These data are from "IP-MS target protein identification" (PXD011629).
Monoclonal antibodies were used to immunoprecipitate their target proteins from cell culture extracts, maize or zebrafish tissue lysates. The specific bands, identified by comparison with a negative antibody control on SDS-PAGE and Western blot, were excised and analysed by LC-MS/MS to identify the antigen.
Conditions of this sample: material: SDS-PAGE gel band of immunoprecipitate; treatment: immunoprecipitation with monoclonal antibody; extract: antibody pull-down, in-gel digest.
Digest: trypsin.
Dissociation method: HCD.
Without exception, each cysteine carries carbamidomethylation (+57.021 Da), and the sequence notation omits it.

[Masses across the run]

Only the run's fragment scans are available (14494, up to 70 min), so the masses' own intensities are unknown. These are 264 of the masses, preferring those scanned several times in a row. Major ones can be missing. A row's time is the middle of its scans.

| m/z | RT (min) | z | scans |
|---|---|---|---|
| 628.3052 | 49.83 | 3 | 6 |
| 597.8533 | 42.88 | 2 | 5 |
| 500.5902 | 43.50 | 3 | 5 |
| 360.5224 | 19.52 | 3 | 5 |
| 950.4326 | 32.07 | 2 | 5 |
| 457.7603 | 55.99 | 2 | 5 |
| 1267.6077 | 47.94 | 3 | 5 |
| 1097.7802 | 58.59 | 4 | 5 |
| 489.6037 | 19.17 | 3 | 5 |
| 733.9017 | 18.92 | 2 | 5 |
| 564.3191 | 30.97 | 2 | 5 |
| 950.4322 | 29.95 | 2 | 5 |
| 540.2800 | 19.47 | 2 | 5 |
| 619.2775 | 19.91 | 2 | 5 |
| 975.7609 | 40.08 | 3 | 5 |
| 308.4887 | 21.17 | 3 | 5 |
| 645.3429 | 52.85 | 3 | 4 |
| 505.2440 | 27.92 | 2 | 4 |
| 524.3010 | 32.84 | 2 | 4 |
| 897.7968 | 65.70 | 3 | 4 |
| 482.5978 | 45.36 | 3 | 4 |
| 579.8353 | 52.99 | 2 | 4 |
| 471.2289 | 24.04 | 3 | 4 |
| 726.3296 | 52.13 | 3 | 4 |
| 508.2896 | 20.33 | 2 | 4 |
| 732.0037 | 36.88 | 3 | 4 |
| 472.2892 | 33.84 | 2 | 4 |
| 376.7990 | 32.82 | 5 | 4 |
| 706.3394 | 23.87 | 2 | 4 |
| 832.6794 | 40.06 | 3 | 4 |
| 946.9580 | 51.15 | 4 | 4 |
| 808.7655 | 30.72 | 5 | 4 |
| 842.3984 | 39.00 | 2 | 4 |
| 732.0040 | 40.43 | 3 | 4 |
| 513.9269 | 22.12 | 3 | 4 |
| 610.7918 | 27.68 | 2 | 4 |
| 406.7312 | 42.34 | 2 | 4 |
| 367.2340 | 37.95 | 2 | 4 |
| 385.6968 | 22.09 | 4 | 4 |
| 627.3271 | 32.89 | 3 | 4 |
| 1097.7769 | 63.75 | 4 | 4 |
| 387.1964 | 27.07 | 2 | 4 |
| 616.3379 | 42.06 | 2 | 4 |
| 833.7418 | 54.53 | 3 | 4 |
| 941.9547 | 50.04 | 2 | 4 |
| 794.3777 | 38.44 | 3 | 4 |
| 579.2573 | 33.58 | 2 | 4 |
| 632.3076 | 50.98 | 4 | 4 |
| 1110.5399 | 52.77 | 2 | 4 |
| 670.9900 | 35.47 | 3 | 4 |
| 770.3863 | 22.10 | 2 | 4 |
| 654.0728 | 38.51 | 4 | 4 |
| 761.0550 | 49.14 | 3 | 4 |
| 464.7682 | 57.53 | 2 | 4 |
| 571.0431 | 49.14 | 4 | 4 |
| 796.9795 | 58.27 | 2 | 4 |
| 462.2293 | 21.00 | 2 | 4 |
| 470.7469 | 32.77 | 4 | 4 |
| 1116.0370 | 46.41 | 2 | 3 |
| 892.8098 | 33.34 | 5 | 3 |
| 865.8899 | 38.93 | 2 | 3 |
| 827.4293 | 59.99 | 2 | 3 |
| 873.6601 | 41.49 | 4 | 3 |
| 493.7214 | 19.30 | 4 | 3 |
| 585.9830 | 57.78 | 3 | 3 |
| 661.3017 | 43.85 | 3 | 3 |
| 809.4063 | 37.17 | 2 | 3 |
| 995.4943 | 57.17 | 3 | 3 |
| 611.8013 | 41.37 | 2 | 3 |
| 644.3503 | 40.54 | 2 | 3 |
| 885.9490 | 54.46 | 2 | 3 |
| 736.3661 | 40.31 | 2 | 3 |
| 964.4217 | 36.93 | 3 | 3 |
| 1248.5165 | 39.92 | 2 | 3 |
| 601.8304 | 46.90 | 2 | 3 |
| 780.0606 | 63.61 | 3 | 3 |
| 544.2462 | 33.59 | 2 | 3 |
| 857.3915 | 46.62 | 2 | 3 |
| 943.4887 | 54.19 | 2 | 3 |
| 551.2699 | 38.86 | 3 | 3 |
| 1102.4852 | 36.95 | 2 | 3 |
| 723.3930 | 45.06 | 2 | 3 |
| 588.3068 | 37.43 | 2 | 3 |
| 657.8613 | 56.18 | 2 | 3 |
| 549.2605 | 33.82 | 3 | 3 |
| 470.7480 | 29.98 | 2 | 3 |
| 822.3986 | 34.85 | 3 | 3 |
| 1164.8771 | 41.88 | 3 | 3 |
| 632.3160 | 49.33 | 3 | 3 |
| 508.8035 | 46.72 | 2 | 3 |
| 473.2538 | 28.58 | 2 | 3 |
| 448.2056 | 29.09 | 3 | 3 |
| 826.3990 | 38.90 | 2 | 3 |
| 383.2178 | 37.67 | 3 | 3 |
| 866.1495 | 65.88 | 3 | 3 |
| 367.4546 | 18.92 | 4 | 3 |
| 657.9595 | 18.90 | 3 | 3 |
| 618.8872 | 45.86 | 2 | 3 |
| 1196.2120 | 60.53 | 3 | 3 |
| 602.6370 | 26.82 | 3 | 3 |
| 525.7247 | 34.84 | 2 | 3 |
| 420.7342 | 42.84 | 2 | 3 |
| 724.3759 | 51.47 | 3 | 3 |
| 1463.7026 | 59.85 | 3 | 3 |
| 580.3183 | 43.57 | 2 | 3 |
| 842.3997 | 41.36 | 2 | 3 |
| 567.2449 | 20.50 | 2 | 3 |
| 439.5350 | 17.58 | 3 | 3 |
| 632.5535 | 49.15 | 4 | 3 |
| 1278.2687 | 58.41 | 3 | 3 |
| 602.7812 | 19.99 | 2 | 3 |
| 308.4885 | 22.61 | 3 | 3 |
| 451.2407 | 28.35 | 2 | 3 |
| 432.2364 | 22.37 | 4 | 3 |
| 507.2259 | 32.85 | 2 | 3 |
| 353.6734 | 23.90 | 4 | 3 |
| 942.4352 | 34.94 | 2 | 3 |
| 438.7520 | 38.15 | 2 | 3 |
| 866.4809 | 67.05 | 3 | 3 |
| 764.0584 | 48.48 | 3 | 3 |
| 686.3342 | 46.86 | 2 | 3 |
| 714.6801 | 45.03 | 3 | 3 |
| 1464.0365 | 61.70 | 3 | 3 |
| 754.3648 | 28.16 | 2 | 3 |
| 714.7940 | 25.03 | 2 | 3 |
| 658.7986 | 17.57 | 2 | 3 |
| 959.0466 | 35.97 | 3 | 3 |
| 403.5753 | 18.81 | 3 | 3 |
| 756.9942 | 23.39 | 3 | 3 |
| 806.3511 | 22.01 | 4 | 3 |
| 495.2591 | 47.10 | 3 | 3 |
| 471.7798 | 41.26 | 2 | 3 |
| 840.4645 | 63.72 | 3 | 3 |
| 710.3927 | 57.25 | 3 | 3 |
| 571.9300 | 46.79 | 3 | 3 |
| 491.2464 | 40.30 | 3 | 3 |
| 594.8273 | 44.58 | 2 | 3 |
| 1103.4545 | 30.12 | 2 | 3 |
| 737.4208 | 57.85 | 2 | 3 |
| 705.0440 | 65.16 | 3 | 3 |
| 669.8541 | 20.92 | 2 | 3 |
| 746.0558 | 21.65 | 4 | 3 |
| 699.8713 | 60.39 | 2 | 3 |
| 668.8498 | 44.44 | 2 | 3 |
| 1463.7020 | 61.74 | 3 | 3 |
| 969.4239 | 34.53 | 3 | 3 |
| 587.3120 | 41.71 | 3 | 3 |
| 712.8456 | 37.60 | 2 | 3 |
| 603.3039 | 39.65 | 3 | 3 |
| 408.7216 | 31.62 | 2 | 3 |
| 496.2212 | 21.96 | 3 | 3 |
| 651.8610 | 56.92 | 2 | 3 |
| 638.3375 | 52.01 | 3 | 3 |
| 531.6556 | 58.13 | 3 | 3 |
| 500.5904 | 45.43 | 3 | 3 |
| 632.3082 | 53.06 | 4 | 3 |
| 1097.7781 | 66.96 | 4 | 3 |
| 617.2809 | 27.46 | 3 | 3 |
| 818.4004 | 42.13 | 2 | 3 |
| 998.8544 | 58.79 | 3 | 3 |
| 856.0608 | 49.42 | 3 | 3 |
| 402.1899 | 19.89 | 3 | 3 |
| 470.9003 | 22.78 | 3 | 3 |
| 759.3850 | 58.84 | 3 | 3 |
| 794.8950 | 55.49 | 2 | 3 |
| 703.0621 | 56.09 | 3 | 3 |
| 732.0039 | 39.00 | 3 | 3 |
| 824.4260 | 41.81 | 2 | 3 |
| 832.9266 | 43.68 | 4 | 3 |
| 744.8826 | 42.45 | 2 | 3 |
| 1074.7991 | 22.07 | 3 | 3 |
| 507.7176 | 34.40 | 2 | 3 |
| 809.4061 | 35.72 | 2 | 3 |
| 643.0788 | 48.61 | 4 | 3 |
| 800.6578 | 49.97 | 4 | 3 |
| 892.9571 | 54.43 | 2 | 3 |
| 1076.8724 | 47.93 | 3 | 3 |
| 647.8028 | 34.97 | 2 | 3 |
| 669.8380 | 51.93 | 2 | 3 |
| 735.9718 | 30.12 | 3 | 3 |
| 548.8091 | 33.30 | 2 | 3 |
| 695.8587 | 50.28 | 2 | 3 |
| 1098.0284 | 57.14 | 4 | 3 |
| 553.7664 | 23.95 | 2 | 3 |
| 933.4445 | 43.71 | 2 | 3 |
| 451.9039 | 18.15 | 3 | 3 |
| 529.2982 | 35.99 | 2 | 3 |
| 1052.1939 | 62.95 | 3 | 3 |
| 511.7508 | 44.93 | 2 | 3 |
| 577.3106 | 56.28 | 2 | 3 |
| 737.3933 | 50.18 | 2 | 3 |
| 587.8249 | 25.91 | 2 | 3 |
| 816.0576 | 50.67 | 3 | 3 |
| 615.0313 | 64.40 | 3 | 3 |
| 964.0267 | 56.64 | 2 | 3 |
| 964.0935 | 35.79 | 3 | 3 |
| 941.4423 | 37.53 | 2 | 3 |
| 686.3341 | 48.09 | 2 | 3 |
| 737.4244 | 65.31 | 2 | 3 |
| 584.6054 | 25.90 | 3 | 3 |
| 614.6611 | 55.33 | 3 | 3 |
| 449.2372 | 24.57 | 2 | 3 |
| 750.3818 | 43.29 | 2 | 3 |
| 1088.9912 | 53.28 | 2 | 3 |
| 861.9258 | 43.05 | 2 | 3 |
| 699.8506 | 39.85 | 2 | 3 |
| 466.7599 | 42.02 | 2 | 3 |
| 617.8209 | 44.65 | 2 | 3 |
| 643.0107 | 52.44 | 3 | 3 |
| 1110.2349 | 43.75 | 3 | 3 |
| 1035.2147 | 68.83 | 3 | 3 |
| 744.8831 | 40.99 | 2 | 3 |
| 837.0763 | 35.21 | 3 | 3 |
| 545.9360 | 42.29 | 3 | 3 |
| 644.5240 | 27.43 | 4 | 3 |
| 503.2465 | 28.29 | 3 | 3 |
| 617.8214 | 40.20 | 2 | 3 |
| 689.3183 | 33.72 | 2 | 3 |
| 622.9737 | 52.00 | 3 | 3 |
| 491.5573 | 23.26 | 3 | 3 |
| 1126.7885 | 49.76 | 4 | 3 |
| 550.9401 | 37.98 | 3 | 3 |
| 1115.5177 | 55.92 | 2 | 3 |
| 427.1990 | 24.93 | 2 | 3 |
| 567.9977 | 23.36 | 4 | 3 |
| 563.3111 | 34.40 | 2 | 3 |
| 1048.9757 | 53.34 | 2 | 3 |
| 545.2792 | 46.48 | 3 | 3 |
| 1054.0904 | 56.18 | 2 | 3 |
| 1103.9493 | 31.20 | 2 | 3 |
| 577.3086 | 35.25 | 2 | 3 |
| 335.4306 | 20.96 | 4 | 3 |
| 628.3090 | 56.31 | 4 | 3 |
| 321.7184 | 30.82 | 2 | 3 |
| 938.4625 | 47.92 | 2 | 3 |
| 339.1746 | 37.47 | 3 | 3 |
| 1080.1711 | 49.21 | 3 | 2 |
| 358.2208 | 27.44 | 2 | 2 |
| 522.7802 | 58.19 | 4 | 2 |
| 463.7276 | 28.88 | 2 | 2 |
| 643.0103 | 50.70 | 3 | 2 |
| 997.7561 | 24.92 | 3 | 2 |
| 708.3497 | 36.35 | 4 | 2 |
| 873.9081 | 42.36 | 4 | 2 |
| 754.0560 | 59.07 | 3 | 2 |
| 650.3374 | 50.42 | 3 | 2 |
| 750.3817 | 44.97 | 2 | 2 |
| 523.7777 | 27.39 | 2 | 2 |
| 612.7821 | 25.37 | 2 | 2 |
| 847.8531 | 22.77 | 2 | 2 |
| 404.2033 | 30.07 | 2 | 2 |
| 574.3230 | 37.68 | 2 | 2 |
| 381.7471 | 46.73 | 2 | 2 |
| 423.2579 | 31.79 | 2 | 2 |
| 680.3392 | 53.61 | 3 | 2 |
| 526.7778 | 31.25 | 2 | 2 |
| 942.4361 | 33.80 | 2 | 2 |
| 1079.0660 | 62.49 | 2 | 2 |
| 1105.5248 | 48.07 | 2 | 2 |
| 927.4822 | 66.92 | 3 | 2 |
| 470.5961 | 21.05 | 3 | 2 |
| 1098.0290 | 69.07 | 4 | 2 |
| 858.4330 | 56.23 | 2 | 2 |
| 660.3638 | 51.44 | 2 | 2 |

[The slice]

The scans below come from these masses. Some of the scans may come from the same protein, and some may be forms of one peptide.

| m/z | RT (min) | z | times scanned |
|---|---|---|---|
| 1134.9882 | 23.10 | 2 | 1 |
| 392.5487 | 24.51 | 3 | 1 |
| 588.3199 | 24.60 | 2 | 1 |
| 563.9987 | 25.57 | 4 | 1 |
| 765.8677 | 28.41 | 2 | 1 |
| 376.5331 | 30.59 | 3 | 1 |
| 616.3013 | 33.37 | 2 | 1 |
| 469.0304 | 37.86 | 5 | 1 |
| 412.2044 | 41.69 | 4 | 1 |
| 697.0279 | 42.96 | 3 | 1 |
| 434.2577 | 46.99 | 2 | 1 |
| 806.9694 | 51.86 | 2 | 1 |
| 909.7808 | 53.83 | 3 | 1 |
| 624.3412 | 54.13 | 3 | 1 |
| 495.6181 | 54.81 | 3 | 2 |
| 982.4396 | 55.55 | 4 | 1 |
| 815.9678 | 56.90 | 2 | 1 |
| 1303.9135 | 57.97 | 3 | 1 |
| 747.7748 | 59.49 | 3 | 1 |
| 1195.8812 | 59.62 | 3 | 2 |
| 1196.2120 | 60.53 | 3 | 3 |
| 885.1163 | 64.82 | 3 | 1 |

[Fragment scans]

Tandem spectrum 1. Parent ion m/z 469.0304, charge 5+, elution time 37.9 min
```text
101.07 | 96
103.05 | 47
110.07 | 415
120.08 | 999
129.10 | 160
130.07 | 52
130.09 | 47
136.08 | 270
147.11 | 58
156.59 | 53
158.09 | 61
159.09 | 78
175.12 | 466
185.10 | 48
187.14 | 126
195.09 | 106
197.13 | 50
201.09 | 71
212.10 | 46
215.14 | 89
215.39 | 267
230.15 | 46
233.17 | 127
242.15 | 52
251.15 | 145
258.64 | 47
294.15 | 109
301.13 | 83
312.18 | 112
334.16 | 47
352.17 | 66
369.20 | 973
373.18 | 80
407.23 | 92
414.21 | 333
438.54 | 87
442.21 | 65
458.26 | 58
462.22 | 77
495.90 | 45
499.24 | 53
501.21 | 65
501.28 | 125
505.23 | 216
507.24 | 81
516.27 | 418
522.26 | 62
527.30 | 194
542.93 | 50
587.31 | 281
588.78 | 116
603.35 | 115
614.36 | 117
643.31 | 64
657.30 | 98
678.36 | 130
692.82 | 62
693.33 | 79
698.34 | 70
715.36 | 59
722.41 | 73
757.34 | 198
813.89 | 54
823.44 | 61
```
Fragment ions:
- Q immonium, 101.07
- H immonium, 110.07
- F immonium, 120.08
- Y immonium, 136.08
- y(2) 2+, 156.59
- y(1)-NH3, 158.09
- W immonium, 159.09
- y(1), 175.12
- y(3) 2+, 185.10
- internal GH, 195.09
- internal AE, 201.09
- internal PN, 212.10
- internal IQ, 242.15
- y(4) 2+, 258.64
- internal NW, 301.13
- y(2), 312.18
- y(3)-NH3, 352.17
- y(3), 369.20
- b(3), 373.18
- b(10) 3+, 438.54
- b(11) 3+, 462.22
- internal YHAE, 501.21
- b(4), 501.28
- b(12) 3+, 505.23
- b(8) 2+, 507.24
- y(4), 516.27
- b(13) 3+, 542.93
- y(5), 587.31
- b(9) 2+, 588.78
- b(10) 2+, 657.30
- b(11) 2+, 692.82
- b(11) 2+ isotope, 693.33
- y(6)-NH3, 698.34
- y(6), 715.36
- b(12) 2+, 757.34
- b(13) 2+, 813.89
Candidate: RSEKPNWDYHAEIQAFGHR - 0.99

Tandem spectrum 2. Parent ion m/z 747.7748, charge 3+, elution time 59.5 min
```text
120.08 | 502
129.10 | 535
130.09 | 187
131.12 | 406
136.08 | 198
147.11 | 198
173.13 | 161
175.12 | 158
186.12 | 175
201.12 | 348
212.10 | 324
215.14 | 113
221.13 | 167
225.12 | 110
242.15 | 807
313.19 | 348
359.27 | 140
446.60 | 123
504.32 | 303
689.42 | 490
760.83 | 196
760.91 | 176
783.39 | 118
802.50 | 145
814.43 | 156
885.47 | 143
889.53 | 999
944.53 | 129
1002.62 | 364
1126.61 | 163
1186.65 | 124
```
Fragment ions:
- y(1)-H2O, 129.10
- y(1)-NH3, 130.09
- y(1), 147.11
- internal LS-CO, 173.13
- internal GK, 186.12
- internal LS, 201.12
- internal LT, 215.14
- b(2)-NH3, 225.12
- b(2), 242.15
- b(3), 313.19
- y(3), 359.27
- y(6), 689.42
- y(7), 802.50
- y(8), 889.53
- y(9), 1002.62
- b(11), 1126.61
Candidate: LQALGKIESEGLLSLTTQLVK - 0.90

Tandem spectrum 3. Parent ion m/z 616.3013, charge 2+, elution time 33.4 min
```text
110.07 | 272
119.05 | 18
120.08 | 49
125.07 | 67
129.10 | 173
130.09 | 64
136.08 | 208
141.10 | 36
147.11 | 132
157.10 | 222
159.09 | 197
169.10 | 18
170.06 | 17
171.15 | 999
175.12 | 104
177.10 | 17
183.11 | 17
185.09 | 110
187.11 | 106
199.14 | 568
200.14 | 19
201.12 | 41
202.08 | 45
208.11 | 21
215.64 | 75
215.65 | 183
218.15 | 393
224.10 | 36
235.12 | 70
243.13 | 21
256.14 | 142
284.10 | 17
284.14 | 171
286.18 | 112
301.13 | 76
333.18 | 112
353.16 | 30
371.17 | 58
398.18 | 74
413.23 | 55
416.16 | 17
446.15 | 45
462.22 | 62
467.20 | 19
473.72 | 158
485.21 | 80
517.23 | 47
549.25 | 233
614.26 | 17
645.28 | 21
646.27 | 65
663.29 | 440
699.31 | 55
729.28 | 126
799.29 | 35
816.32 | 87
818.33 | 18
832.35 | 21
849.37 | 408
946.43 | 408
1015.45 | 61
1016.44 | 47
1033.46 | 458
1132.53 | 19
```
Fragment ions:
- y(1)-H2O, 129.10
- y(1)-NH3, 130.09
- y(1), 147.11
- internal SP-CO, 157.10
- W immonium, 159.09
- internal VS-H2O, 169.10
- a(2), 171.15
- internal SP, 185.09
- internal VS, 187.11
- b(2), 199.14
- y(2)-H2O, 200.14
- y(2)-NH3, 201.12
- internal NS, 202.08
- y(2), 218.15
- internal PW-CO, 256.14
- internal PW, 284.14
- b(3), 286.18
- internal WN, 301.13
- y(3), 333.18
- internal SPW-H2O, 353.16
- internal SPW, 371.17
- internal PWN, 398.18
- internal NSED, 446.15
- y(4), 462.22
- y(8) 2+, 473.72
- internal SPWN, 485.21
- y(9) 2+, 517.23
- y(5), 549.25
- internal PWNSE, 614.26
- y(6)-H2O, 645.28
- y(6)-NH3, 646.27
- y(6), 663.29
- internal PWNSED, 729.28
- y(7)-NH3, 832.35
- y(7), 849.37
- y(8), 946.43
- y(9)-H2O, 1015.45
- y(9), 1033.46
- y(10), 1132.53
Candidate: VVSPWNSEDAK - 0.99

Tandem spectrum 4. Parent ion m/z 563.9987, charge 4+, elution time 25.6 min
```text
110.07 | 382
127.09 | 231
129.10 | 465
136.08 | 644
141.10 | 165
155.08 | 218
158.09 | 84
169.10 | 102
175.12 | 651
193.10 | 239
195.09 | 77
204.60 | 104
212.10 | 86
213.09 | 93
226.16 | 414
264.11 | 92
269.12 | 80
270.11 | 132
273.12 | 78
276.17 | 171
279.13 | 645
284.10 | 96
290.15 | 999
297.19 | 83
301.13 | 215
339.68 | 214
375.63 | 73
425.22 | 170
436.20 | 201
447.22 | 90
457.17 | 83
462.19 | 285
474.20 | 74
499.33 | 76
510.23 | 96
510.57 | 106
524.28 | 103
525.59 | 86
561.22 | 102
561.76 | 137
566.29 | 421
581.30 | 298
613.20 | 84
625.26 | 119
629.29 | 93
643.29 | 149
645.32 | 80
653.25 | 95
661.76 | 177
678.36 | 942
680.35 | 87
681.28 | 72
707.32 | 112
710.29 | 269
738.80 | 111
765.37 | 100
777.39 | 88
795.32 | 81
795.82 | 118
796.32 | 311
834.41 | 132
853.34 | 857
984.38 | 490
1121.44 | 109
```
Fragment ions:
- H immonium, 110.07
- internal GP-CO, 127.09
- Y immonium, 136.08
- a(2), 141.10
- internal GP, 155.08
- y(1)-NH3, 158.09
- b(2), 169.10
- y(1), 175.12
- internal GPG, 212.10
- internal PD, 213.09
- internal PK, 226.16
- internal GPGG, 269.12
- internal PDG, 270.11
- y(2)-NH3, 273.12
- y(2), 290.15
- b(3), 297.19
- internal PGGSH, 436.20
- y(4), 462.19
- y(10) 2+, 561.22
- b(6), 566.29
- y(5), 625.26
- y(13)-NH3 2+, 653.25
- y(13) 2+, 661.76
- y(14) 2+, 710.29
- y(15) 2+, 738.80
- b(9), 777.39
- y(17) 2+, 795.82
- y(7), 796.32
- b(10), 834.41
- y(8), 853.34
- y(9), 984.38
- y(10), 1121.44
Candidate: APKPDGPGGGPGGSHMGGNYGDDR - 0.99

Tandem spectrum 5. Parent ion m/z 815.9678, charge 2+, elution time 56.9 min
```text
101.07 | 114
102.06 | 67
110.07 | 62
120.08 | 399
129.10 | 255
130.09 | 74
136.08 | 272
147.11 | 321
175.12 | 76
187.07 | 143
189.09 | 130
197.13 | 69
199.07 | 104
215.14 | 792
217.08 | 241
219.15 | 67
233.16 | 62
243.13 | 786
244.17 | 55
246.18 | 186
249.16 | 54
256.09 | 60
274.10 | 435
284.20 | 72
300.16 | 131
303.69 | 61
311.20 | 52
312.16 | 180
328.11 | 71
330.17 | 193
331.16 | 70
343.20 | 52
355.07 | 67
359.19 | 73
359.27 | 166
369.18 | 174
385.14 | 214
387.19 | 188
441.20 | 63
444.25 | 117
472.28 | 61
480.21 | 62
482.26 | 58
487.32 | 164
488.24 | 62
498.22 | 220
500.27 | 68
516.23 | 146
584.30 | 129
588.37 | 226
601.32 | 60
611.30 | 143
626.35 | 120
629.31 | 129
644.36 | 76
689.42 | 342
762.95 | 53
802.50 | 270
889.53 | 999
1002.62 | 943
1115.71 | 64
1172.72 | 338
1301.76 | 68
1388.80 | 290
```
Relative to scan 2, the neutral mass is about 610.38 Da lighter. The peaks in common include scan 2's y(1), y(3), y(6), y(7), y(8) and y(9). Shifted by that mass: that scan's b(11) to 516.23 (b(5) here).
Fragment ions:
- Q immonium, 101.07
- E immonium, 102.06
- y(1)-H2O, 129.10
- y(1)-NH3, 130.09
- y(1), 147.11
- internal EG, 187.07
- internal ES-CO, 189.09
- internal ES-H2O, 199.07
- a(2), 215.14
- internal ES, 217.08
- b(2), 243.13
- y(2), 246.18
- internal SEG-H2O, 256.09
- internal SEG, 274.10
- internal GLL, 284.20
- internal EGL, 300.16
- b(3)-H2O, 312.16
- b(3), 330.17
- internal TTQ, 331.16
- internal TQL, 343.20
- y(3), 359.27
- internal SEGL, 387.19
- b(4)-H2O, 441.20
- internal LTTQ, 444.25
- y(4), 487.32
- a(5), 488.24
- b(5)-H2O, 498.22
- b(5), 516.23
- y(5), 588.37
- a(6), 601.32
- b(6)-H2O, 611.30
- b(6), 629.31
- y(6), 689.42
- y(7), 802.50
- y(8), 889.53
- y(9), 1002.62
- y(10), 1115.71
- y(11), 1172.72
- y(12), 1301.76
- y(13), 1388.80
Candidate: IESEGLLSLTTQLVK - 0.99

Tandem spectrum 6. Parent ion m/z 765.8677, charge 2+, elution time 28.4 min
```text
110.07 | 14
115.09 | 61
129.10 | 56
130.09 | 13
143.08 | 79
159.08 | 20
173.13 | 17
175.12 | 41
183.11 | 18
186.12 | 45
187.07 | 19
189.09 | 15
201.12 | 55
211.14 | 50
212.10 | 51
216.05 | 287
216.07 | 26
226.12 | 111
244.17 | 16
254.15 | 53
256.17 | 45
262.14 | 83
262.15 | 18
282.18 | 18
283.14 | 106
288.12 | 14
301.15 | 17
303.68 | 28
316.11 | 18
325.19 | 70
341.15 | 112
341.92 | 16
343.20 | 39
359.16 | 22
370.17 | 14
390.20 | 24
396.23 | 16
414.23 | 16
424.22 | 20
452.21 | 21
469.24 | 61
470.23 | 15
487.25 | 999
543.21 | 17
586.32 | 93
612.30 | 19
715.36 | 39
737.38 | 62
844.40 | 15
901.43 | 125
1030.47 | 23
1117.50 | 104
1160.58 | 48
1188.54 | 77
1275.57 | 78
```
Fragment ions:
- a(2), 115.09
- y(1)-H2O, 129.10
- y(1)-NH3, 130.09
- b(2), 143.08
- internal SA, 159.08
- internal LS-CO, 173.13
- internal LS-H2O, 183.11
- internal EG, 187.07
- internal LS, 201.12
- internal PQ, 226.12
- b(3), 256.17
- y(2), 262.14
- internal ASE, 288.12
- internal EGE, 316.11
- b(4)-H2O, 325.19
- internal PQD, 341.15
- b(4), 343.20
- y(3), 390.20
- b(5)-H2O, 396.23
- b(5), 414.23
- y(4)-H2O, 469.24
- y(4)-NH3, 470.23
- y(4), 487.25
- y(5), 586.32
- b(7)-H2O, 612.30
- y(6), 715.36
- y(7), 844.40
- y(8), 901.43
- y(9), 1030.47
- y(10), 1117.50
- y(11), 1188.54
- y(12), 1275.57
Candidate: AALSASEGEEVPQDK - 0.99

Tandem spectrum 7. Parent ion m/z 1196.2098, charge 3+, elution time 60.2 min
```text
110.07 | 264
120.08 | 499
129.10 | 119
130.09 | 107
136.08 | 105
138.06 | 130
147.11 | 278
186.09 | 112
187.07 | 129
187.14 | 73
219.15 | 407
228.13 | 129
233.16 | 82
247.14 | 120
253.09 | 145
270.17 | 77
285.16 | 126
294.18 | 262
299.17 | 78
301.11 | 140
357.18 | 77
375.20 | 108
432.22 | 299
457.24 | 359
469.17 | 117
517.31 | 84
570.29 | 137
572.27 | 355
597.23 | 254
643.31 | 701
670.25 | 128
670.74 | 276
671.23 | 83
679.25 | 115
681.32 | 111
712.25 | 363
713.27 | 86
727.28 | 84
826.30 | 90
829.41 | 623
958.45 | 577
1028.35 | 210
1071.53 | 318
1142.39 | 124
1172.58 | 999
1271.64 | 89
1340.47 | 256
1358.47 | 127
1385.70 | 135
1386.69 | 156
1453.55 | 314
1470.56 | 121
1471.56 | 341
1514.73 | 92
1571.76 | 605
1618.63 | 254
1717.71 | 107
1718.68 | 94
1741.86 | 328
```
Fragment ions:
- H immonium, 110.07
- F immonium, 120.08
- y(1)-H2O, 129.10
- y(1)-NH3, 130.09
- Y immonium, 136.08
- y(1), 147.11
- internal QG, 186.09
- internal GE, 187.07
- internal FV-CO, 219.15
- internal VQ, 228.13
- internal FV, 247.14
- b(2), 253.09
- internal VQG, 285.16
- y(2), 294.18
- internal QGL, 299.17
- internal GEN, 301.11
- internal GLGE, 357.18
- internal FVQ, 375.20
- internal FVQG, 432.22
- y(3), 457.24
- b(4), 469.17
- y(4), 572.27
- b(5), 597.23
- y(5), 643.31
- b(12)-H2O 2+, 670.74
- b(12)-NH3 2+, 671.23
- b(6), 712.25
- b(13)-H2O 2+, 727.28
- b(7), 826.30
- y(7), 829.41
- y(8), 958.45
- b(9), 1028.35
- y(9), 1071.53
- b(10), 1142.39
- y(10), 1172.58
- y(11), 1271.64
- b(12)-H2O, 1340.47
- b(12), 1358.47
- y(12), 1385.70
- y(12) isotope, 1386.69
- b(13)-H2O, 1453.55
- b(13), 1471.56
- y(13), 1514.73
- y(14), 1571.76
- b(14), 1618.63
- b(15), 1717.71
- y(16), 1741.86
Candidate: HDSEQDNSDNN(+0.98)TIFVQGLGENVTIESVADYFK - 0.85; or HDSEQDNSDN(+0.98)NTIFVQGLGENVTIESVADYFK - 0.10
Positional isomers that this scan does not fully resolve.

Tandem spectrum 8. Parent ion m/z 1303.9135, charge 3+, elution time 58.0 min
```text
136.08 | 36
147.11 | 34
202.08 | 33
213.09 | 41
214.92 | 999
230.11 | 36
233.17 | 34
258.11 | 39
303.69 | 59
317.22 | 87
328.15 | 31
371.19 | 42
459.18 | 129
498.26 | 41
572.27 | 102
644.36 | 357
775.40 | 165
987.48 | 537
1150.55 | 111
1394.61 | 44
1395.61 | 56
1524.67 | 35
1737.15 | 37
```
Fragment ions:
- Y immonium, 136.08
- y(1), 147.11
- b(2), 202.08
- internal PD, 213.09
- internal QT, 230.11
- internal QE, 258.11
- y(3), 317.22
- internal PTE, 328.15
- internal QEL, 371.19
- b(4), 459.18
- internal PTEGI, 498.26
- b(5), 572.27
- y(6), 644.36
- y(7), 775.40
- y(9), 987.48
- y(10), 1150.55
- y(12), 1394.61
- b(13), 1395.61
Candidate: SNQELSEQGTSFSQTCLTQFLEDEYPDMPTEGIK - 0.90

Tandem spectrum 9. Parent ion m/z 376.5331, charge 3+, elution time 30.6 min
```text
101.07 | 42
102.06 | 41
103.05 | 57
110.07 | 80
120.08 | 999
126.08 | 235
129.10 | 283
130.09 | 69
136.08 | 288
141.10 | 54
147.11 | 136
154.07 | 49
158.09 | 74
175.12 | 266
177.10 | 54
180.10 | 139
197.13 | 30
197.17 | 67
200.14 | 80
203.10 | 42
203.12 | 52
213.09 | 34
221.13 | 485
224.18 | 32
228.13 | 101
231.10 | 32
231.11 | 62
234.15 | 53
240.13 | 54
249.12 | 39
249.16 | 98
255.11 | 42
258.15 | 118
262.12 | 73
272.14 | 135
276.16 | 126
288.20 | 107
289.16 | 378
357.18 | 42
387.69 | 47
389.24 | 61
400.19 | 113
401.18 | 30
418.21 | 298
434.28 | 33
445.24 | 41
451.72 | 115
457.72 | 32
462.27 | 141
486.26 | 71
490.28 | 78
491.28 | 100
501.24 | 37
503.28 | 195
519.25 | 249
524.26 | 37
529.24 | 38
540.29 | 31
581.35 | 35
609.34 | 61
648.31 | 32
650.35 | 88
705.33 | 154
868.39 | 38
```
Fragment ions:
- E immonium, 102.06
- F immonium, 120.08
- Y immonium, 136.08
- y(1)-NH3, 158.09
- y(1), 175.12
- internal TE-CO, 203.10
- internal TE-H2O, 213.09
- internal FT-CO, 221.13
- b(2)-H2O, 224.18
- internal TE, 231.10
- internal FT-H2O, 231.11
- internal FT, 249.12
- y(2)-NH3, 272.14
- y(2), 289.16
- y(3)-H2O, 400.19
- y(3)-NH3, 401.18
- y(3), 418.21
- a(4), 434.28
- b(4)-NH3, 445.24
- b(4), 462.27
- y(4)-H2O, 501.24
- y(4), 519.25
- a(5), 581.35
- b(5), 609.34
- y(5)-H2O, 648.31
- y(6)-H2O, 705.33
- y(7)-H2O, 868.39
Candidate: KLYGFTENR - 0.99

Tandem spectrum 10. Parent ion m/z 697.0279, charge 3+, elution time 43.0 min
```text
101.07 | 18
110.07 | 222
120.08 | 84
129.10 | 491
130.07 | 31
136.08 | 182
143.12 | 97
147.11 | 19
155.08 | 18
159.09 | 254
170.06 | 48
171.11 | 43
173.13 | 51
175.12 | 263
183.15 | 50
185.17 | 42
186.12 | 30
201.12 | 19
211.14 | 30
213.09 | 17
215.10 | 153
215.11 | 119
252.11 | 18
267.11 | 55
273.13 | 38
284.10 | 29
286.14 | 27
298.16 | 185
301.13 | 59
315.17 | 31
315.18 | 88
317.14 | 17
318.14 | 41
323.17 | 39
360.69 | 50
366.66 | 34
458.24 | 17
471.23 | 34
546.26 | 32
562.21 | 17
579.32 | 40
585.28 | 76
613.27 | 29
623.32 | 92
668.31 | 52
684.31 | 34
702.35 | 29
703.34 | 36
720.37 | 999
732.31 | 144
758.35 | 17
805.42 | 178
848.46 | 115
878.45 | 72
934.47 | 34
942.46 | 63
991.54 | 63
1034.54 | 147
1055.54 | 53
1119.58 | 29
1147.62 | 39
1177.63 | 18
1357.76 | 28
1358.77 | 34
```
Fragment ions:
- H immonium, 110.07
- Y immonium, 136.08
- a(2), 143.12
- internal PG, 155.08
- W immonium, 159.09
- b(2), 171.11
- y(1), 175.12
- internal PL-CO, 183.15
- internal PL, 211.14
- internal HN, 252.11
- internal YH-CO, 273.13
- internal YH, 301.13
- internal WK, 315.18
- internal PGY, 318.14
- y(6) 2+, 360.69
- b(6) 2+, 366.66
- b(4), 471.23
- internal PGYLD, 546.26
- internal YHNM(+15.99), 562.21
- b(5), 585.28
- y(5), 623.32
- b(6)-CH4SO, 668.31
- y(6)-H2O, 702.35
- y(6)-NH3, 703.34
- y(6), 720.37
- b(6), 732.31
- y(7), 848.46
- y(14) 2+, 878.45
- b(8), 942.46
- b(9)-CH4SO, 991.54
- y(8), 1034.54
- b(9), 1055.54
- y(9), 1147.62
- y(11), 1357.76
- y(11) isotope, 1358.77
Candidate: AVYHNM(+15.99)PLIWKPGYLDR - 0.99
Probably mixed in: HEGFAAALGDGKEPEGIFSR/3 at m/z 696.68, with b(2) 267.11, y(5) 579.32, b(6) 613.27, b(7) 684.31, y(7) 805.42, y(8) 934.47, y(10) 1119.58

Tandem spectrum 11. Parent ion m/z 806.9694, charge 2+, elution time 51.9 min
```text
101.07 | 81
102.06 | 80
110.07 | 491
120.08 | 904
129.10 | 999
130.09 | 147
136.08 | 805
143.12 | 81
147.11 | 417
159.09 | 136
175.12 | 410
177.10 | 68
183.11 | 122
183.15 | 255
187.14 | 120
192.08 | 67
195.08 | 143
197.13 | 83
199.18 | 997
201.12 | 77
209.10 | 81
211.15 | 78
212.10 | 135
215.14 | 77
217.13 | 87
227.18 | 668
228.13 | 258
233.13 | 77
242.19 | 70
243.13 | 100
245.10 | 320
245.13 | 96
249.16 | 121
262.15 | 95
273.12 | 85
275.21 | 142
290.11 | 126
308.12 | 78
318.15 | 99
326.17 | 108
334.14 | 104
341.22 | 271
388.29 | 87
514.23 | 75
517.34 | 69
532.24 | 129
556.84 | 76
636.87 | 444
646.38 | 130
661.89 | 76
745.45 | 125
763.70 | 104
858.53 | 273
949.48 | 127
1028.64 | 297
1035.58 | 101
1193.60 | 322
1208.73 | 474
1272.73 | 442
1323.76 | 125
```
Fragment ions:
- E immonium, 102.06
- y(1)-H2O, 129.10
- y(1)-NH3, 130.09
- y(1), 147.11
- a(2), 199.18
- b(2), 227.18
- y(2), 275.21
- internal M(+15.99)GL, 318.15
- b(3), 341.22
- y(3), 388.29
- y(4), 517.34
- y(11) 2+, 636.87
- y(5), 646.38
- y(6), 745.45
- y(7), 858.53
- y(9), 1028.64
- y(11)-CH4SO, 1208.73
- y(11), 1272.73
Candidate: IINPM(+15.99)GLLVEELKK - 0.99

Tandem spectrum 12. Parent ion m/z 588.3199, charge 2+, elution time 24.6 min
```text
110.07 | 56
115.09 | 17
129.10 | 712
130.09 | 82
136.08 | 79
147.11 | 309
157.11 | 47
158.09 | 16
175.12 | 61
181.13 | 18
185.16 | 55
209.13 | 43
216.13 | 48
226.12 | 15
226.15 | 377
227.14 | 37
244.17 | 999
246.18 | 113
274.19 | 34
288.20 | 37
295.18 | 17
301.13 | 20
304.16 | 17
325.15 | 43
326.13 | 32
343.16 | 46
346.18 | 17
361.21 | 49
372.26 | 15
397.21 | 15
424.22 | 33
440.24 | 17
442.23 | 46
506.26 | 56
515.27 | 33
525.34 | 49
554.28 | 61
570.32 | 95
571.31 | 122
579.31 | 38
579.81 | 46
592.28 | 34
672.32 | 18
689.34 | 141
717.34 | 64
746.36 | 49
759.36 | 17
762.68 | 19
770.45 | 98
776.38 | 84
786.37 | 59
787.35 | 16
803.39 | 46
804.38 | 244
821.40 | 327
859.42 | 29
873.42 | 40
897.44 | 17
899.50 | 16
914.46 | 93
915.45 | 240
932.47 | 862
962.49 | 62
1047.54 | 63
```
Fragment ions:
- y(1)-H2O, 129.10
- y(1)-NH3, 130.09
- Y immonium, 136.08
- y(1), 147.11
- internal SK, 216.13
- y(2)-H2O, 226.15
- y(2)-NH3, 227.14
- y(2), 244.17
- internal WN, 301.13
- y(3), 372.26
- b(3), 440.24
- b(8)-H2O 2+, 506.26
- b(8) 2+, 515.27
- b(4), 554.28
- p-H2O 2+, 579.31
- p-H2O 2+ isotope, 579.81
- b(5), 717.34
- a(6), 776.38
- b(6)-H2O, 786.37
- b(6)-NH3, 787.35
- b(6), 804.38
- b(7)-H2O, 914.46
- b(7)-NH3, 915.45
- b(7), 932.47
Candidate: RPWNYSKPK - 0.99

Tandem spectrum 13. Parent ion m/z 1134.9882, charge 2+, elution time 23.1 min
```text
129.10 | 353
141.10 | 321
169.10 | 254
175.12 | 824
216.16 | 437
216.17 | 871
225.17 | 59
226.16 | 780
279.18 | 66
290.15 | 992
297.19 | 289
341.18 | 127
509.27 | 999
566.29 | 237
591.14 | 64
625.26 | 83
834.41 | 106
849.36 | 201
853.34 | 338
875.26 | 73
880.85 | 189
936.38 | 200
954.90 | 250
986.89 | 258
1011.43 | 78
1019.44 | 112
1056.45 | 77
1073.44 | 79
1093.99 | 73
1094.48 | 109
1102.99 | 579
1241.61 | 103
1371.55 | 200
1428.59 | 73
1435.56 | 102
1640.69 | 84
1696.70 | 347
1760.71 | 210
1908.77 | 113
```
Relative to scan 4, this peptide measures about 16.00 Da heavier. Recurring here: scan 4's b(2), b(3), b(6), b(10), y(1), y(2), y(5) and y(8).
Fragment ions:
- a(2), 141.10
- b(2), 169.10
- y(1), 175.12
- internal PK, 226.16
- b(3)-H2O, 279.18
- y(2), 290.15
- b(3), 297.19
- internal KPD, 341.18
- b(5), 509.27
- b(6), 566.29
- y(5), 625.26
- b(10), 834.41
- y(8), 853.34
- y(19) 2+, 880.85
- y(9)-CH4SO, 936.38
- y(21)-CH4SO 2+, 954.90
- y(21) 2+, 986.89
- y(10)-CH4SO, 1073.44
- p-CH4SO 2+, 1102.99
- y(15)-CH4SO, 1428.59
- y(14), 1435.56
- y(19)-CH4SO, 1696.70
- y(19), 1760.71
Candidate: APKPDGPGGGPGGSHM(+15.99)GGNYGDDR - 0.90

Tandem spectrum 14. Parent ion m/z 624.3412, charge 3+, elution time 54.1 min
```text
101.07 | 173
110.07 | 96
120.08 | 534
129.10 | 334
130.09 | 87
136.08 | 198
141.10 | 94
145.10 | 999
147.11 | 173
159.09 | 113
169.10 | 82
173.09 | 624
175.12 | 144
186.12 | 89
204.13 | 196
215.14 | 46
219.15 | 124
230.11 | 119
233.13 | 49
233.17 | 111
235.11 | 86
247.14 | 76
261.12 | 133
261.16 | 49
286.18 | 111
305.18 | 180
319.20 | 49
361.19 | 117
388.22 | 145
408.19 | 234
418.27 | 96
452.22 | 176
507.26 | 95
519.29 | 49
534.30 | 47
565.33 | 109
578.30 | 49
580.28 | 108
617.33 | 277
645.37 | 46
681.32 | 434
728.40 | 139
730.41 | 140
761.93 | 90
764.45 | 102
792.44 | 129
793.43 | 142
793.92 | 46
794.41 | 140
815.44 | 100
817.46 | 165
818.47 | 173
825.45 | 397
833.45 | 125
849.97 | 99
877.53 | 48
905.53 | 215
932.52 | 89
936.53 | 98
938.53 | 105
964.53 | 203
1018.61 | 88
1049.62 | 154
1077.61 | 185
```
Fragment ions:
- Q immonium, 101.07
- F immonium, 120.08
- y(1)-H2O, 129.10
- y(1)-NH3, 130.09
- a(2), 145.10
- y(1), 147.11
- b(2), 173.09
- y(2)-H2O, 186.12
- y(2), 204.13
- internal IT, 215.14
- internal TQ, 230.11
- internal LF-CO, 233.17
- internal LF, 261.16
- b(3), 286.18
- y(3), 305.18
- y(4)-CH4SO, 388.22
- y(4), 452.22
- y(5), 580.28
- y(6)-CH4SO, 617.33
- y(6), 681.32
- y(7)-CH4SO, 730.41
- y(13) 2+, 793.43
- y(7), 794.41
- b(7), 817.46
- b(7) isotope, 818.47
- y(14) 2+, 849.97
- a(8), 936.53
- b(8), 964.53
- a(9), 1049.62
- b(9), 1077.61
Candidate: TALFIRDFLITQM(+15.99)TGK - 0.99
Probably mixed in: SKGVFVQSVLPYFVATK/3 at m/z 624.02, with y(3) 319.20, y(4) 418.27, b(5) 519.29, y(5) 565.33, y(6) 728.40, y(7) 825.45, b(8) 833.45, b(9) 932.52, y(8) 938.53

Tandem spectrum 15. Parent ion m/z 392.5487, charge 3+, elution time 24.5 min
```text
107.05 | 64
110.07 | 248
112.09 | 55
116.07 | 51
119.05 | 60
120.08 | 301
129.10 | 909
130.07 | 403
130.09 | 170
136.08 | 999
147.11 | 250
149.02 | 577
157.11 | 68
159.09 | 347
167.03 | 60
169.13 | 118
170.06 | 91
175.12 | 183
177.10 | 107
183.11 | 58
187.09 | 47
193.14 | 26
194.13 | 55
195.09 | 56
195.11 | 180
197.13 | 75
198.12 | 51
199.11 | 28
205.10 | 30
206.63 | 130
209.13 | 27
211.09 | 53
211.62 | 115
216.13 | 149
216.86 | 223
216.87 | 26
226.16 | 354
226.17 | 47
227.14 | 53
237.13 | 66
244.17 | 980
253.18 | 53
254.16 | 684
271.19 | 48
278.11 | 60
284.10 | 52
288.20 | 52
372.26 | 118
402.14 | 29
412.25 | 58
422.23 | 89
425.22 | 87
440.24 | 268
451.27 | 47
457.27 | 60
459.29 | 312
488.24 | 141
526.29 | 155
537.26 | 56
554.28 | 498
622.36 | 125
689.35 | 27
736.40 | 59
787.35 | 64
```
Same neutral mass as scan 12, in a different charge state and at about the same time. Recurring here: that scan's b(3), b(4), y(1), y(2) and y(3).
Fragment ions:
- R-NH3 immonium, 112.09
- y(1)-H2O, 129.10
- y(1)-NH3, 130.09
- Y immonium, 136.08
- y(1), 147.11
- W immonium, 159.09
- internal SK-H2O, 198.12
- b(3)-H2O 2+, 211.62
- internal SK, 216.13
- y(2)-H2O, 226.16
- a(2), 226.17
- y(2)-NH3, 227.14
- b(2)-NH3, 237.13
- y(2), 244.17
- b(2), 254.16
- internal NY, 278.11
- y(3), 372.26
- a(3), 412.25
- b(3)-H2O, 422.23
- b(3), 440.24
- y(4), 459.29
- a(4), 526.29
- b(4)-NH3, 537.26
- b(4), 554.28
- y(5), 622.36
- y(6), 736.40
- b(6)-NH3, 787.35
Candidate: RPWNYSKPK - 0.99

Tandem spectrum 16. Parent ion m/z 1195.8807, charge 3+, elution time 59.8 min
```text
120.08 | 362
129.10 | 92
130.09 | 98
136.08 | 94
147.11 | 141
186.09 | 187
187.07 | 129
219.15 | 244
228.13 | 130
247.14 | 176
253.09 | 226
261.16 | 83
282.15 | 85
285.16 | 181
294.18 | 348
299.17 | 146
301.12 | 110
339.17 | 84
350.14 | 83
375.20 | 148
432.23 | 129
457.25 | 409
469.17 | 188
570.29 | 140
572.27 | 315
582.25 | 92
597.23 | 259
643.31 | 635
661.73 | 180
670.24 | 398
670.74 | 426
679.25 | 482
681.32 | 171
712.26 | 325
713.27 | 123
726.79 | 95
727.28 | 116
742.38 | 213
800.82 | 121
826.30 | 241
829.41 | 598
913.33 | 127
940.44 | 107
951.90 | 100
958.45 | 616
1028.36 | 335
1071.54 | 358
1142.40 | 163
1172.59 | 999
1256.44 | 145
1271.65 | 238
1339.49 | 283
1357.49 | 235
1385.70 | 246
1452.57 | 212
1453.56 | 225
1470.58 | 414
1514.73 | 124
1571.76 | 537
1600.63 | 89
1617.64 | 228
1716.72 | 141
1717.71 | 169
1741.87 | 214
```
Against scan 7, the neutral mass is about 0.99 Da lighter. Recurring here: scan 7's y(8), y(9), y(10), y(11), y(12), y(13), y(14) and y(16). Moved by the same mass: that scan's b(12) to 1357.49, b(13) to 1470.58, b(14) to 1617.64, b(15) to 1716.72.
Fragment ions:
- F immonium, 120.08
- y(1)-H2O, 129.10
- y(1)-NH3, 130.09
- Y immonium, 136.08
- y(1), 147.11
- internal QG, 186.09
- internal GE, 187.07
- internal FV-CO, 219.15
- internal VQ, 228.13
- internal FV, 247.14
- b(2), 253.09
- internal IF, 261.16
- internal VQG, 285.16
- y(2), 294.18
- internal QGL, 299.17
- internal GEN, 301.12
- internal ADY, 350.14
- internal FVQ, 375.20
- internal FVQG, 432.23
- y(3), 457.25
- b(4), 469.17
- y(4), 572.27
- b(5), 597.23
- y(5), 643.31
- b(12)-H2O 2+, 670.24
- b(12)-NH3 2+, 670.74
- b(12) 2+, 679.25
- b(6), 712.26
- b(13)-H2O 2+, 726.79
- b(13)-NH3 2+, 727.28
- y(6), 742.38
- b(14)-NH3 2+, 800.82
- b(7), 826.30
- y(7), 829.41
- b(8), 913.33
- y(8)-H2O, 940.44
- y(8), 958.45
- b(9), 1028.36
- y(9), 1071.54
- b(10), 1142.40
- y(10), 1172.59
- b(11), 1256.44
- y(11), 1271.65
- b(12)-H2O, 1339.49
- b(12), 1357.49
- y(12), 1385.70
- b(13)-H2O, 1452.57
- b(13)-NH3, 1453.56
- b(13), 1470.58
- y(13), 1514.73
- y(14), 1571.76
- b(14)-NH3, 1600.63
- b(14), 1617.64
- b(15), 1716.72
- b(15) isotope, 1717.71
- y(16), 1741.87
Candidate: HDSEQDNSDNNTIFVQGLGENVTIESVADYFK - 0.99

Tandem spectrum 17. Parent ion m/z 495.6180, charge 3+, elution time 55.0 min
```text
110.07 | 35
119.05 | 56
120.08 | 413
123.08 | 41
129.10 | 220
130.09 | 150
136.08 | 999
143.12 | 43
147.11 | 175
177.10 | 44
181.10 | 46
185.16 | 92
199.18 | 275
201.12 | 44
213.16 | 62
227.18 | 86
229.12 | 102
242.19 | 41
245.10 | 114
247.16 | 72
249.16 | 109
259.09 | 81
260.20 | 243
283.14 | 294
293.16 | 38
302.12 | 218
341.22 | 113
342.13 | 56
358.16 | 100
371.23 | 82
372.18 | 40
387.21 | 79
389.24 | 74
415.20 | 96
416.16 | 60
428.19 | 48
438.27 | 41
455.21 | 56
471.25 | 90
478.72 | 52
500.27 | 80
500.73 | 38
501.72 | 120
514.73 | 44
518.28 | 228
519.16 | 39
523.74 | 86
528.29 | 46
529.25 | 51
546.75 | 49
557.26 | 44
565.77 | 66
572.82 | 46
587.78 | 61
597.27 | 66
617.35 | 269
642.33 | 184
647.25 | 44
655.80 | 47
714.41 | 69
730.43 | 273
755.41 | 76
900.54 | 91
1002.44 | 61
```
Relative to scan 11, this peptide measures about 128.09 Da lighter. The peaks in common include that scan's b(2), b(3) and y(1). Shifted by that mass: scan 11's y(3) to 260.20 (y(2) here), y(4) to 389.24 (y(3) here), y(5) to 518.28 (y(4) here), y(6) to 617.35 (y(5) here), y(7) to 730.43 (y(6) here).
Fragment ions:
- y(1)-H2O, 129.10
- y(1)-NH3, 130.09
- y(1), 147.11
- a(2), 199.18
- b(2), 227.18
- y(2)-H2O, 242.19
- y(2), 260.20
- internal PM(+15.99)G, 302.12
- b(3), 341.22
- internal VEE, 358.16
- y(3)-H2O, 371.23
- internal EEL, 372.18
- y(3), 389.24
- internal PM(+15.99)GL, 415.20
- internal NPM(+15.99)G, 416.16
- b(4), 438.27
- internal LVEE, 471.25
- y(4)-H2O, 500.27
- y(4), 518.28
- internal PM(+15.99)GLL, 528.29
- y(10) 2+, 572.82
- y(5), 617.35
- b(6), 642.33
- y(6), 730.43
- b(7), 755.41
- y(8), 900.54
Candidate: IINPM(+15.99)GLLVEELK - 0.99

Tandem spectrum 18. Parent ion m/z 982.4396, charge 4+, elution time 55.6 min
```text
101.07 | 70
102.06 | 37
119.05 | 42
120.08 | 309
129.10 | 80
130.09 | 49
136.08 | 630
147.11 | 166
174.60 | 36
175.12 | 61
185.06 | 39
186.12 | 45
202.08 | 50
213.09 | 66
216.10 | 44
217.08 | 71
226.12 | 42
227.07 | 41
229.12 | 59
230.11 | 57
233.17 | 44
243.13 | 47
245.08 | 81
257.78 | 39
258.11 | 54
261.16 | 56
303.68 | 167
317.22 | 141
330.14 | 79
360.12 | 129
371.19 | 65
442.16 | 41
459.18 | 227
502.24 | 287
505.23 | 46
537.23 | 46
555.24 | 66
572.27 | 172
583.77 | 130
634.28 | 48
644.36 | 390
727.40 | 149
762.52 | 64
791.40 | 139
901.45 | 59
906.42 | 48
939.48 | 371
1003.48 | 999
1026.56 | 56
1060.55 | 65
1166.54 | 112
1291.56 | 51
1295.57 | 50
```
Fragment ions:
- Q immonium, 101.07
- E immonium, 102.06
- F immonium, 120.08
- y(1)-H2O, 129.10
- y(1)-NH3, 130.09
- Y immonium, 136.08
- y(1), 147.11
- b(2)-NH3, 185.06
- b(2), 202.08
- internal PD, 213.09
- internal SQ, 216.10
- internal SE, 217.08
- internal ED-H2O, 227.07
- internal QT, 230.11
- internal FL-CO, 233.17
- internal EL, 243.13
- internal ED, 245.08
- internal QE, 258.11
- internal FL, 261.16
- y(3), 317.22
- b(3), 330.14
- internal PDM(+15.99), 360.12
- internal QEL, 371.19
- b(4)-NH3, 442.16
- b(4), 459.18
- y(9) 2+, 502.24
- internal FLED, 505.23
- b(5)-NH3, 555.24
- b(5), 572.27
- y(10) 2+, 583.77
- y(6), 644.36
- y(7)-CH4SO, 727.40
- y(7), 791.40
- y(8), 906.42
- y(9)-CH4SO, 939.48
- y(9), 1003.48
- y(10), 1166.54
- b(12)-NH3, 1291.56
Candidate: SNQELSEQGTSFSQTCLTQFLEDEYPDM(+15.99)PTEGIK selected as M+1 - 0.90

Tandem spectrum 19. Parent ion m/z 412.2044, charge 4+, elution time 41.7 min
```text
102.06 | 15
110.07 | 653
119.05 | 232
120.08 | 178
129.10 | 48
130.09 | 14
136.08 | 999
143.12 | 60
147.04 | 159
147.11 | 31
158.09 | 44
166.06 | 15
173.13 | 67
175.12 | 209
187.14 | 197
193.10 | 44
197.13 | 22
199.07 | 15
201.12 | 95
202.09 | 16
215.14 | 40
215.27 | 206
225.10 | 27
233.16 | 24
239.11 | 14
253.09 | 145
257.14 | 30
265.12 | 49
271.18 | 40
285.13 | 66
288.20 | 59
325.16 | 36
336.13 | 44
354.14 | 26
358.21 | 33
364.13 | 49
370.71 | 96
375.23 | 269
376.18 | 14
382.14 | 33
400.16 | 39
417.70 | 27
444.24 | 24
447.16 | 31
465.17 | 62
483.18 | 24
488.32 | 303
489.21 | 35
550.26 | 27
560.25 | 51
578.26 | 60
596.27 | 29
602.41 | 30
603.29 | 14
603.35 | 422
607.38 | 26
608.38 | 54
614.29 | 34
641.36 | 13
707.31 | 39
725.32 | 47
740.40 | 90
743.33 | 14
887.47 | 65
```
Fragment ions:
- E immonium, 102.06
- H immonium, 110.07
- F immonium, 120.08
- Y immonium, 136.08
- y(1)-NH3, 158.09
- internal IS-CO, 173.13
- y(1), 175.12
- internal TI-CO, 187.14
- internal TI-H2O, 197.13
- internal IS, 201.12
- internal TI, 215.14
- internal DH-CO, 225.10
- internal HT, 239.11
- internal DH, 253.09
- internal FH-CO, 257.14
- a(2), 265.12
- y(2)-NH3, 271.18
- internal FH, 285.13
- y(2), 288.20
- internal DHT-H2O, 336.13
- internal DHT, 354.14
- y(3)-NH3, 358.21
- internal EDH-H2O, 364.13
- y(6) 2+, 370.71
- y(3), 375.23
- internal EDH, 382.14
- internal FHD, 400.16
- y(7) 2+, 444.24
- internal EDHT, 483.18
- y(4), 488.32
- y(5), 603.35
- y(6), 740.40
- y(7), 887.47
Candidate: YEDHTIFHDISLR - 0.99

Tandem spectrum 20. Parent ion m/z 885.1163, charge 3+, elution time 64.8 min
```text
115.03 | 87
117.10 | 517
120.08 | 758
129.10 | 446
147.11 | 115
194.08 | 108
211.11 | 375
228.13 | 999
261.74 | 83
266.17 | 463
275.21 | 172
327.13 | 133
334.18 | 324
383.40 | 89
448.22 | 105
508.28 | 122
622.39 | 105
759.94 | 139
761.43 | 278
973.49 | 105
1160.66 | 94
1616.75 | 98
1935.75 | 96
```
Fragment ions:
- F immonium, 120.08
- y(1)-H2O, 129.10
- y(1), 147.11
- b(2)-NH3, 211.11
- b(2), 228.13
- y(2), 275.21
- internal PDN, 327.13
- internal YGI, 334.18
- b(4), 448.22
- y(5), 622.39
- y(16) 2+, 973.49
Candidate: VQYGIFPDNFTFNLLM(+15.99)DSFIKK - 0.90

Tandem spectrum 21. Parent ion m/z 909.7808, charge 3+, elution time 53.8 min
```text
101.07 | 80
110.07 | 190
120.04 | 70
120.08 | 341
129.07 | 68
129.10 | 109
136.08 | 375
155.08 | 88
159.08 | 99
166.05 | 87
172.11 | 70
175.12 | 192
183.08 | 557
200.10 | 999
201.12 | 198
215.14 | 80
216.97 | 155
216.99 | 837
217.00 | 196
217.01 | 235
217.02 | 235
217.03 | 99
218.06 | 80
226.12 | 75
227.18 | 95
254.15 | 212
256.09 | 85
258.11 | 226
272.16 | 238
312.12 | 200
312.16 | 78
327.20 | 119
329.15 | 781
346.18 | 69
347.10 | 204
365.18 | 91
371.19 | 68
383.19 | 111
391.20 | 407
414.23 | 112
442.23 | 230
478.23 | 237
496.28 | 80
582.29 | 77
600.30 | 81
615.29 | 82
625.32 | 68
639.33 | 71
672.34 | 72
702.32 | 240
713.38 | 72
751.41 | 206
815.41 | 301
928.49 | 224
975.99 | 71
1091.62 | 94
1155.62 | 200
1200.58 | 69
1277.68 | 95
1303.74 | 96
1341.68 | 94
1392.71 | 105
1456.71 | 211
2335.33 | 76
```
Fragment ions:
- Q immonium, 101.07
- H immonium, 110.07
- y(1)-H2O, 129.10
- internal SA, 159.08
- a(2), 172.11
- b(2)-NH3, 183.08
- b(2), 200.10
- internal LS, 201.12
- internal GC, 218.06
- internal LL, 227.18
- internal LSA-H2O, 254.15
- internal QE, 258.11
- internal LSA, 272.16
- b(3)-NH3, 312.12
- y(3)-CH4SO, 327.20
- b(3), 329.15
- internal GCE, 347.10
- internal QEL, 371.19
- y(3), 391.20
- a(4), 414.23
- b(4), 442.23
- y(4), 478.23
- b(6)-H2O, 582.29
- b(6), 600.30
- y(5), 615.29
- y(6), 702.32
- b(7), 713.38
- y(7)-CH4SO, 751.41
- y(7), 815.41
- y(8), 928.49
- y(10)-CH4SO, 1091.62
- y(10), 1155.62
- y(12), 1341.68
- y(13)-CH4SO, 1392.71
- y(13), 1456.71
Candidate: AQELSALLGCEVDADQVILSHSPM(+15.99)K - 0.99

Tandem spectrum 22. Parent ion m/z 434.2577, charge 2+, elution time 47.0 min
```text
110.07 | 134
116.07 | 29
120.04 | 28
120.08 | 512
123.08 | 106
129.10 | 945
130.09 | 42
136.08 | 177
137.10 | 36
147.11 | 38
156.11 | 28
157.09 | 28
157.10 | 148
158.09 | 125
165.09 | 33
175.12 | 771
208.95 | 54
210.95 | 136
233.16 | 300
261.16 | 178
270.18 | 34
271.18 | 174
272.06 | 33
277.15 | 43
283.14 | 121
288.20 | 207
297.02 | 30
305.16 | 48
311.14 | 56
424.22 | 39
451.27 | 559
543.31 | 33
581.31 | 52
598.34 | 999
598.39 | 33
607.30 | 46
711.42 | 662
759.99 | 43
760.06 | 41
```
Fragment ions:
- F immonium, 120.08
- a(2), 129.10
- Y immonium, 136.08
- b(2), 157.10
- y(1)-NH3, 158.09
- y(1), 175.12
- internal IF-CO, 233.16
- internal IF, 261.16
- b(3), 270.18
- y(2)-NH3, 271.18
- internal YL, 277.15
- internal FY-CO, 283.14
- y(2), 288.20
- internal FY, 311.14
- internal IFY, 424.22
- y(3), 451.27
- y(4)-NH3, 581.31
- y(4), 598.34
- y(5), 711.42
Candidate: GVIFYLR - 0.99

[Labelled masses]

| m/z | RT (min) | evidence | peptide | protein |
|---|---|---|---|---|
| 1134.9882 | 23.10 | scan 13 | APKPDGPGGGPGGSHM(+15.99)GGNYGDDR | FUS |
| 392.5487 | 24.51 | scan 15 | RPWNYSKPK | MRPL44 |
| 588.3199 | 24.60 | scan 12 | RPWNYSKPK | MRPL44 |
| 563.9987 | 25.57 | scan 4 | APKPDGPGGGPGGSHMGGNYGDDR | FUS |
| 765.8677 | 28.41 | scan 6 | AALSASEGEEVPQDK | AIFM1 |
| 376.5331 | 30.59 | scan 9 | KLYGFTENR | MRPL44 |
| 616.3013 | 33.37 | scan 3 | VVSPWNSEDAK | PDHB |
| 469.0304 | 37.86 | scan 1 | RSEKPNWDYHAEIQAFGHR | MRPL44 |
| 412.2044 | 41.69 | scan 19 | YEDHTIFHDISLR | MRPS5 |
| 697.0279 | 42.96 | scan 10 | AVYHNM(+15.99)PLIWKPGYLDR | MRPS27 |
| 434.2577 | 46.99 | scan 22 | GVIFYLR | AIFM1 |
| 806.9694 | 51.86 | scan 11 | IINPM(+15.99)GLLVEELKK | MRPL44 |
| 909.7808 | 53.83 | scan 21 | AQELSALLGCEVDADQVILSHSPM(+15.99)K | HDHD5 |
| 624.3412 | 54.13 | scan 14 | TALFIRDFLITQM(+15.99)TGK | MRPL44 |
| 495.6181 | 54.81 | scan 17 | IINPM(+15.99)GLLVEELK | MRPL44 |
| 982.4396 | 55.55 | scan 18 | SNQELSEQGTSFSQTCLTQFLEDEYPDM(+15.99)PTEGIK selected as M+1 | MRPL44 |
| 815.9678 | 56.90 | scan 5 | IESEGLLSLTTQLVK | MRPS27 |
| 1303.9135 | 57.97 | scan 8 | SNQELSEQGTSFSQTCLTQFLEDEYPDMPTEGIK | MRPL44 |
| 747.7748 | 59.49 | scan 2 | LQALGKIESEGLLSLTTQLVK | MRPS27 |
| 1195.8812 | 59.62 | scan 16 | HDSEQDNSDNNTIFVQGLGENVTIESVADYFK | FUS |
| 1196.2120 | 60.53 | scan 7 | HDSEQDNSDNN(+0.98)TIFVQGLGENVTIESVADYFK (site uncertain) | FUS |
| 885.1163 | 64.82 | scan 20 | VQYGIFPDNFTFNLLM(+15.99)DSFIKK | MRPS27 |

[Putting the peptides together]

- Scans 1, 8, 9, 11, 12, 14, 15, 17 and 18: 7 peptides of Large ribosomal subunit protein mL44 (MRPL44, Q9H9J2, Homo sapiens). These scans cover residues 60-78, 121-154, 211-226, 234-247 and 303-320 of its 332 residues.
- Scans 2, 5, 10 and 20: 4 peptides of Small ribosomal subunit protein mS27 (MRPS27, Q92552, Homo sapiens). These scans cover residues 133-154, 242-258 and 341-361 of its 414 residues.
- Scans 4, 7, 13 and 16: 2 peptides of RNA-binding protein FUS (FUS, P35637, Homo sapiens). These scans cover residues 275-306 and 449-472 of its 526 residues.
- Scans 6 and 22: 2 peptides of Apoptosis-inducing factor 1, mitochondrial (AIFM1, O95831, Homo sapiens). These scans cover residues 113-127 and 563-569 of its 613 residues.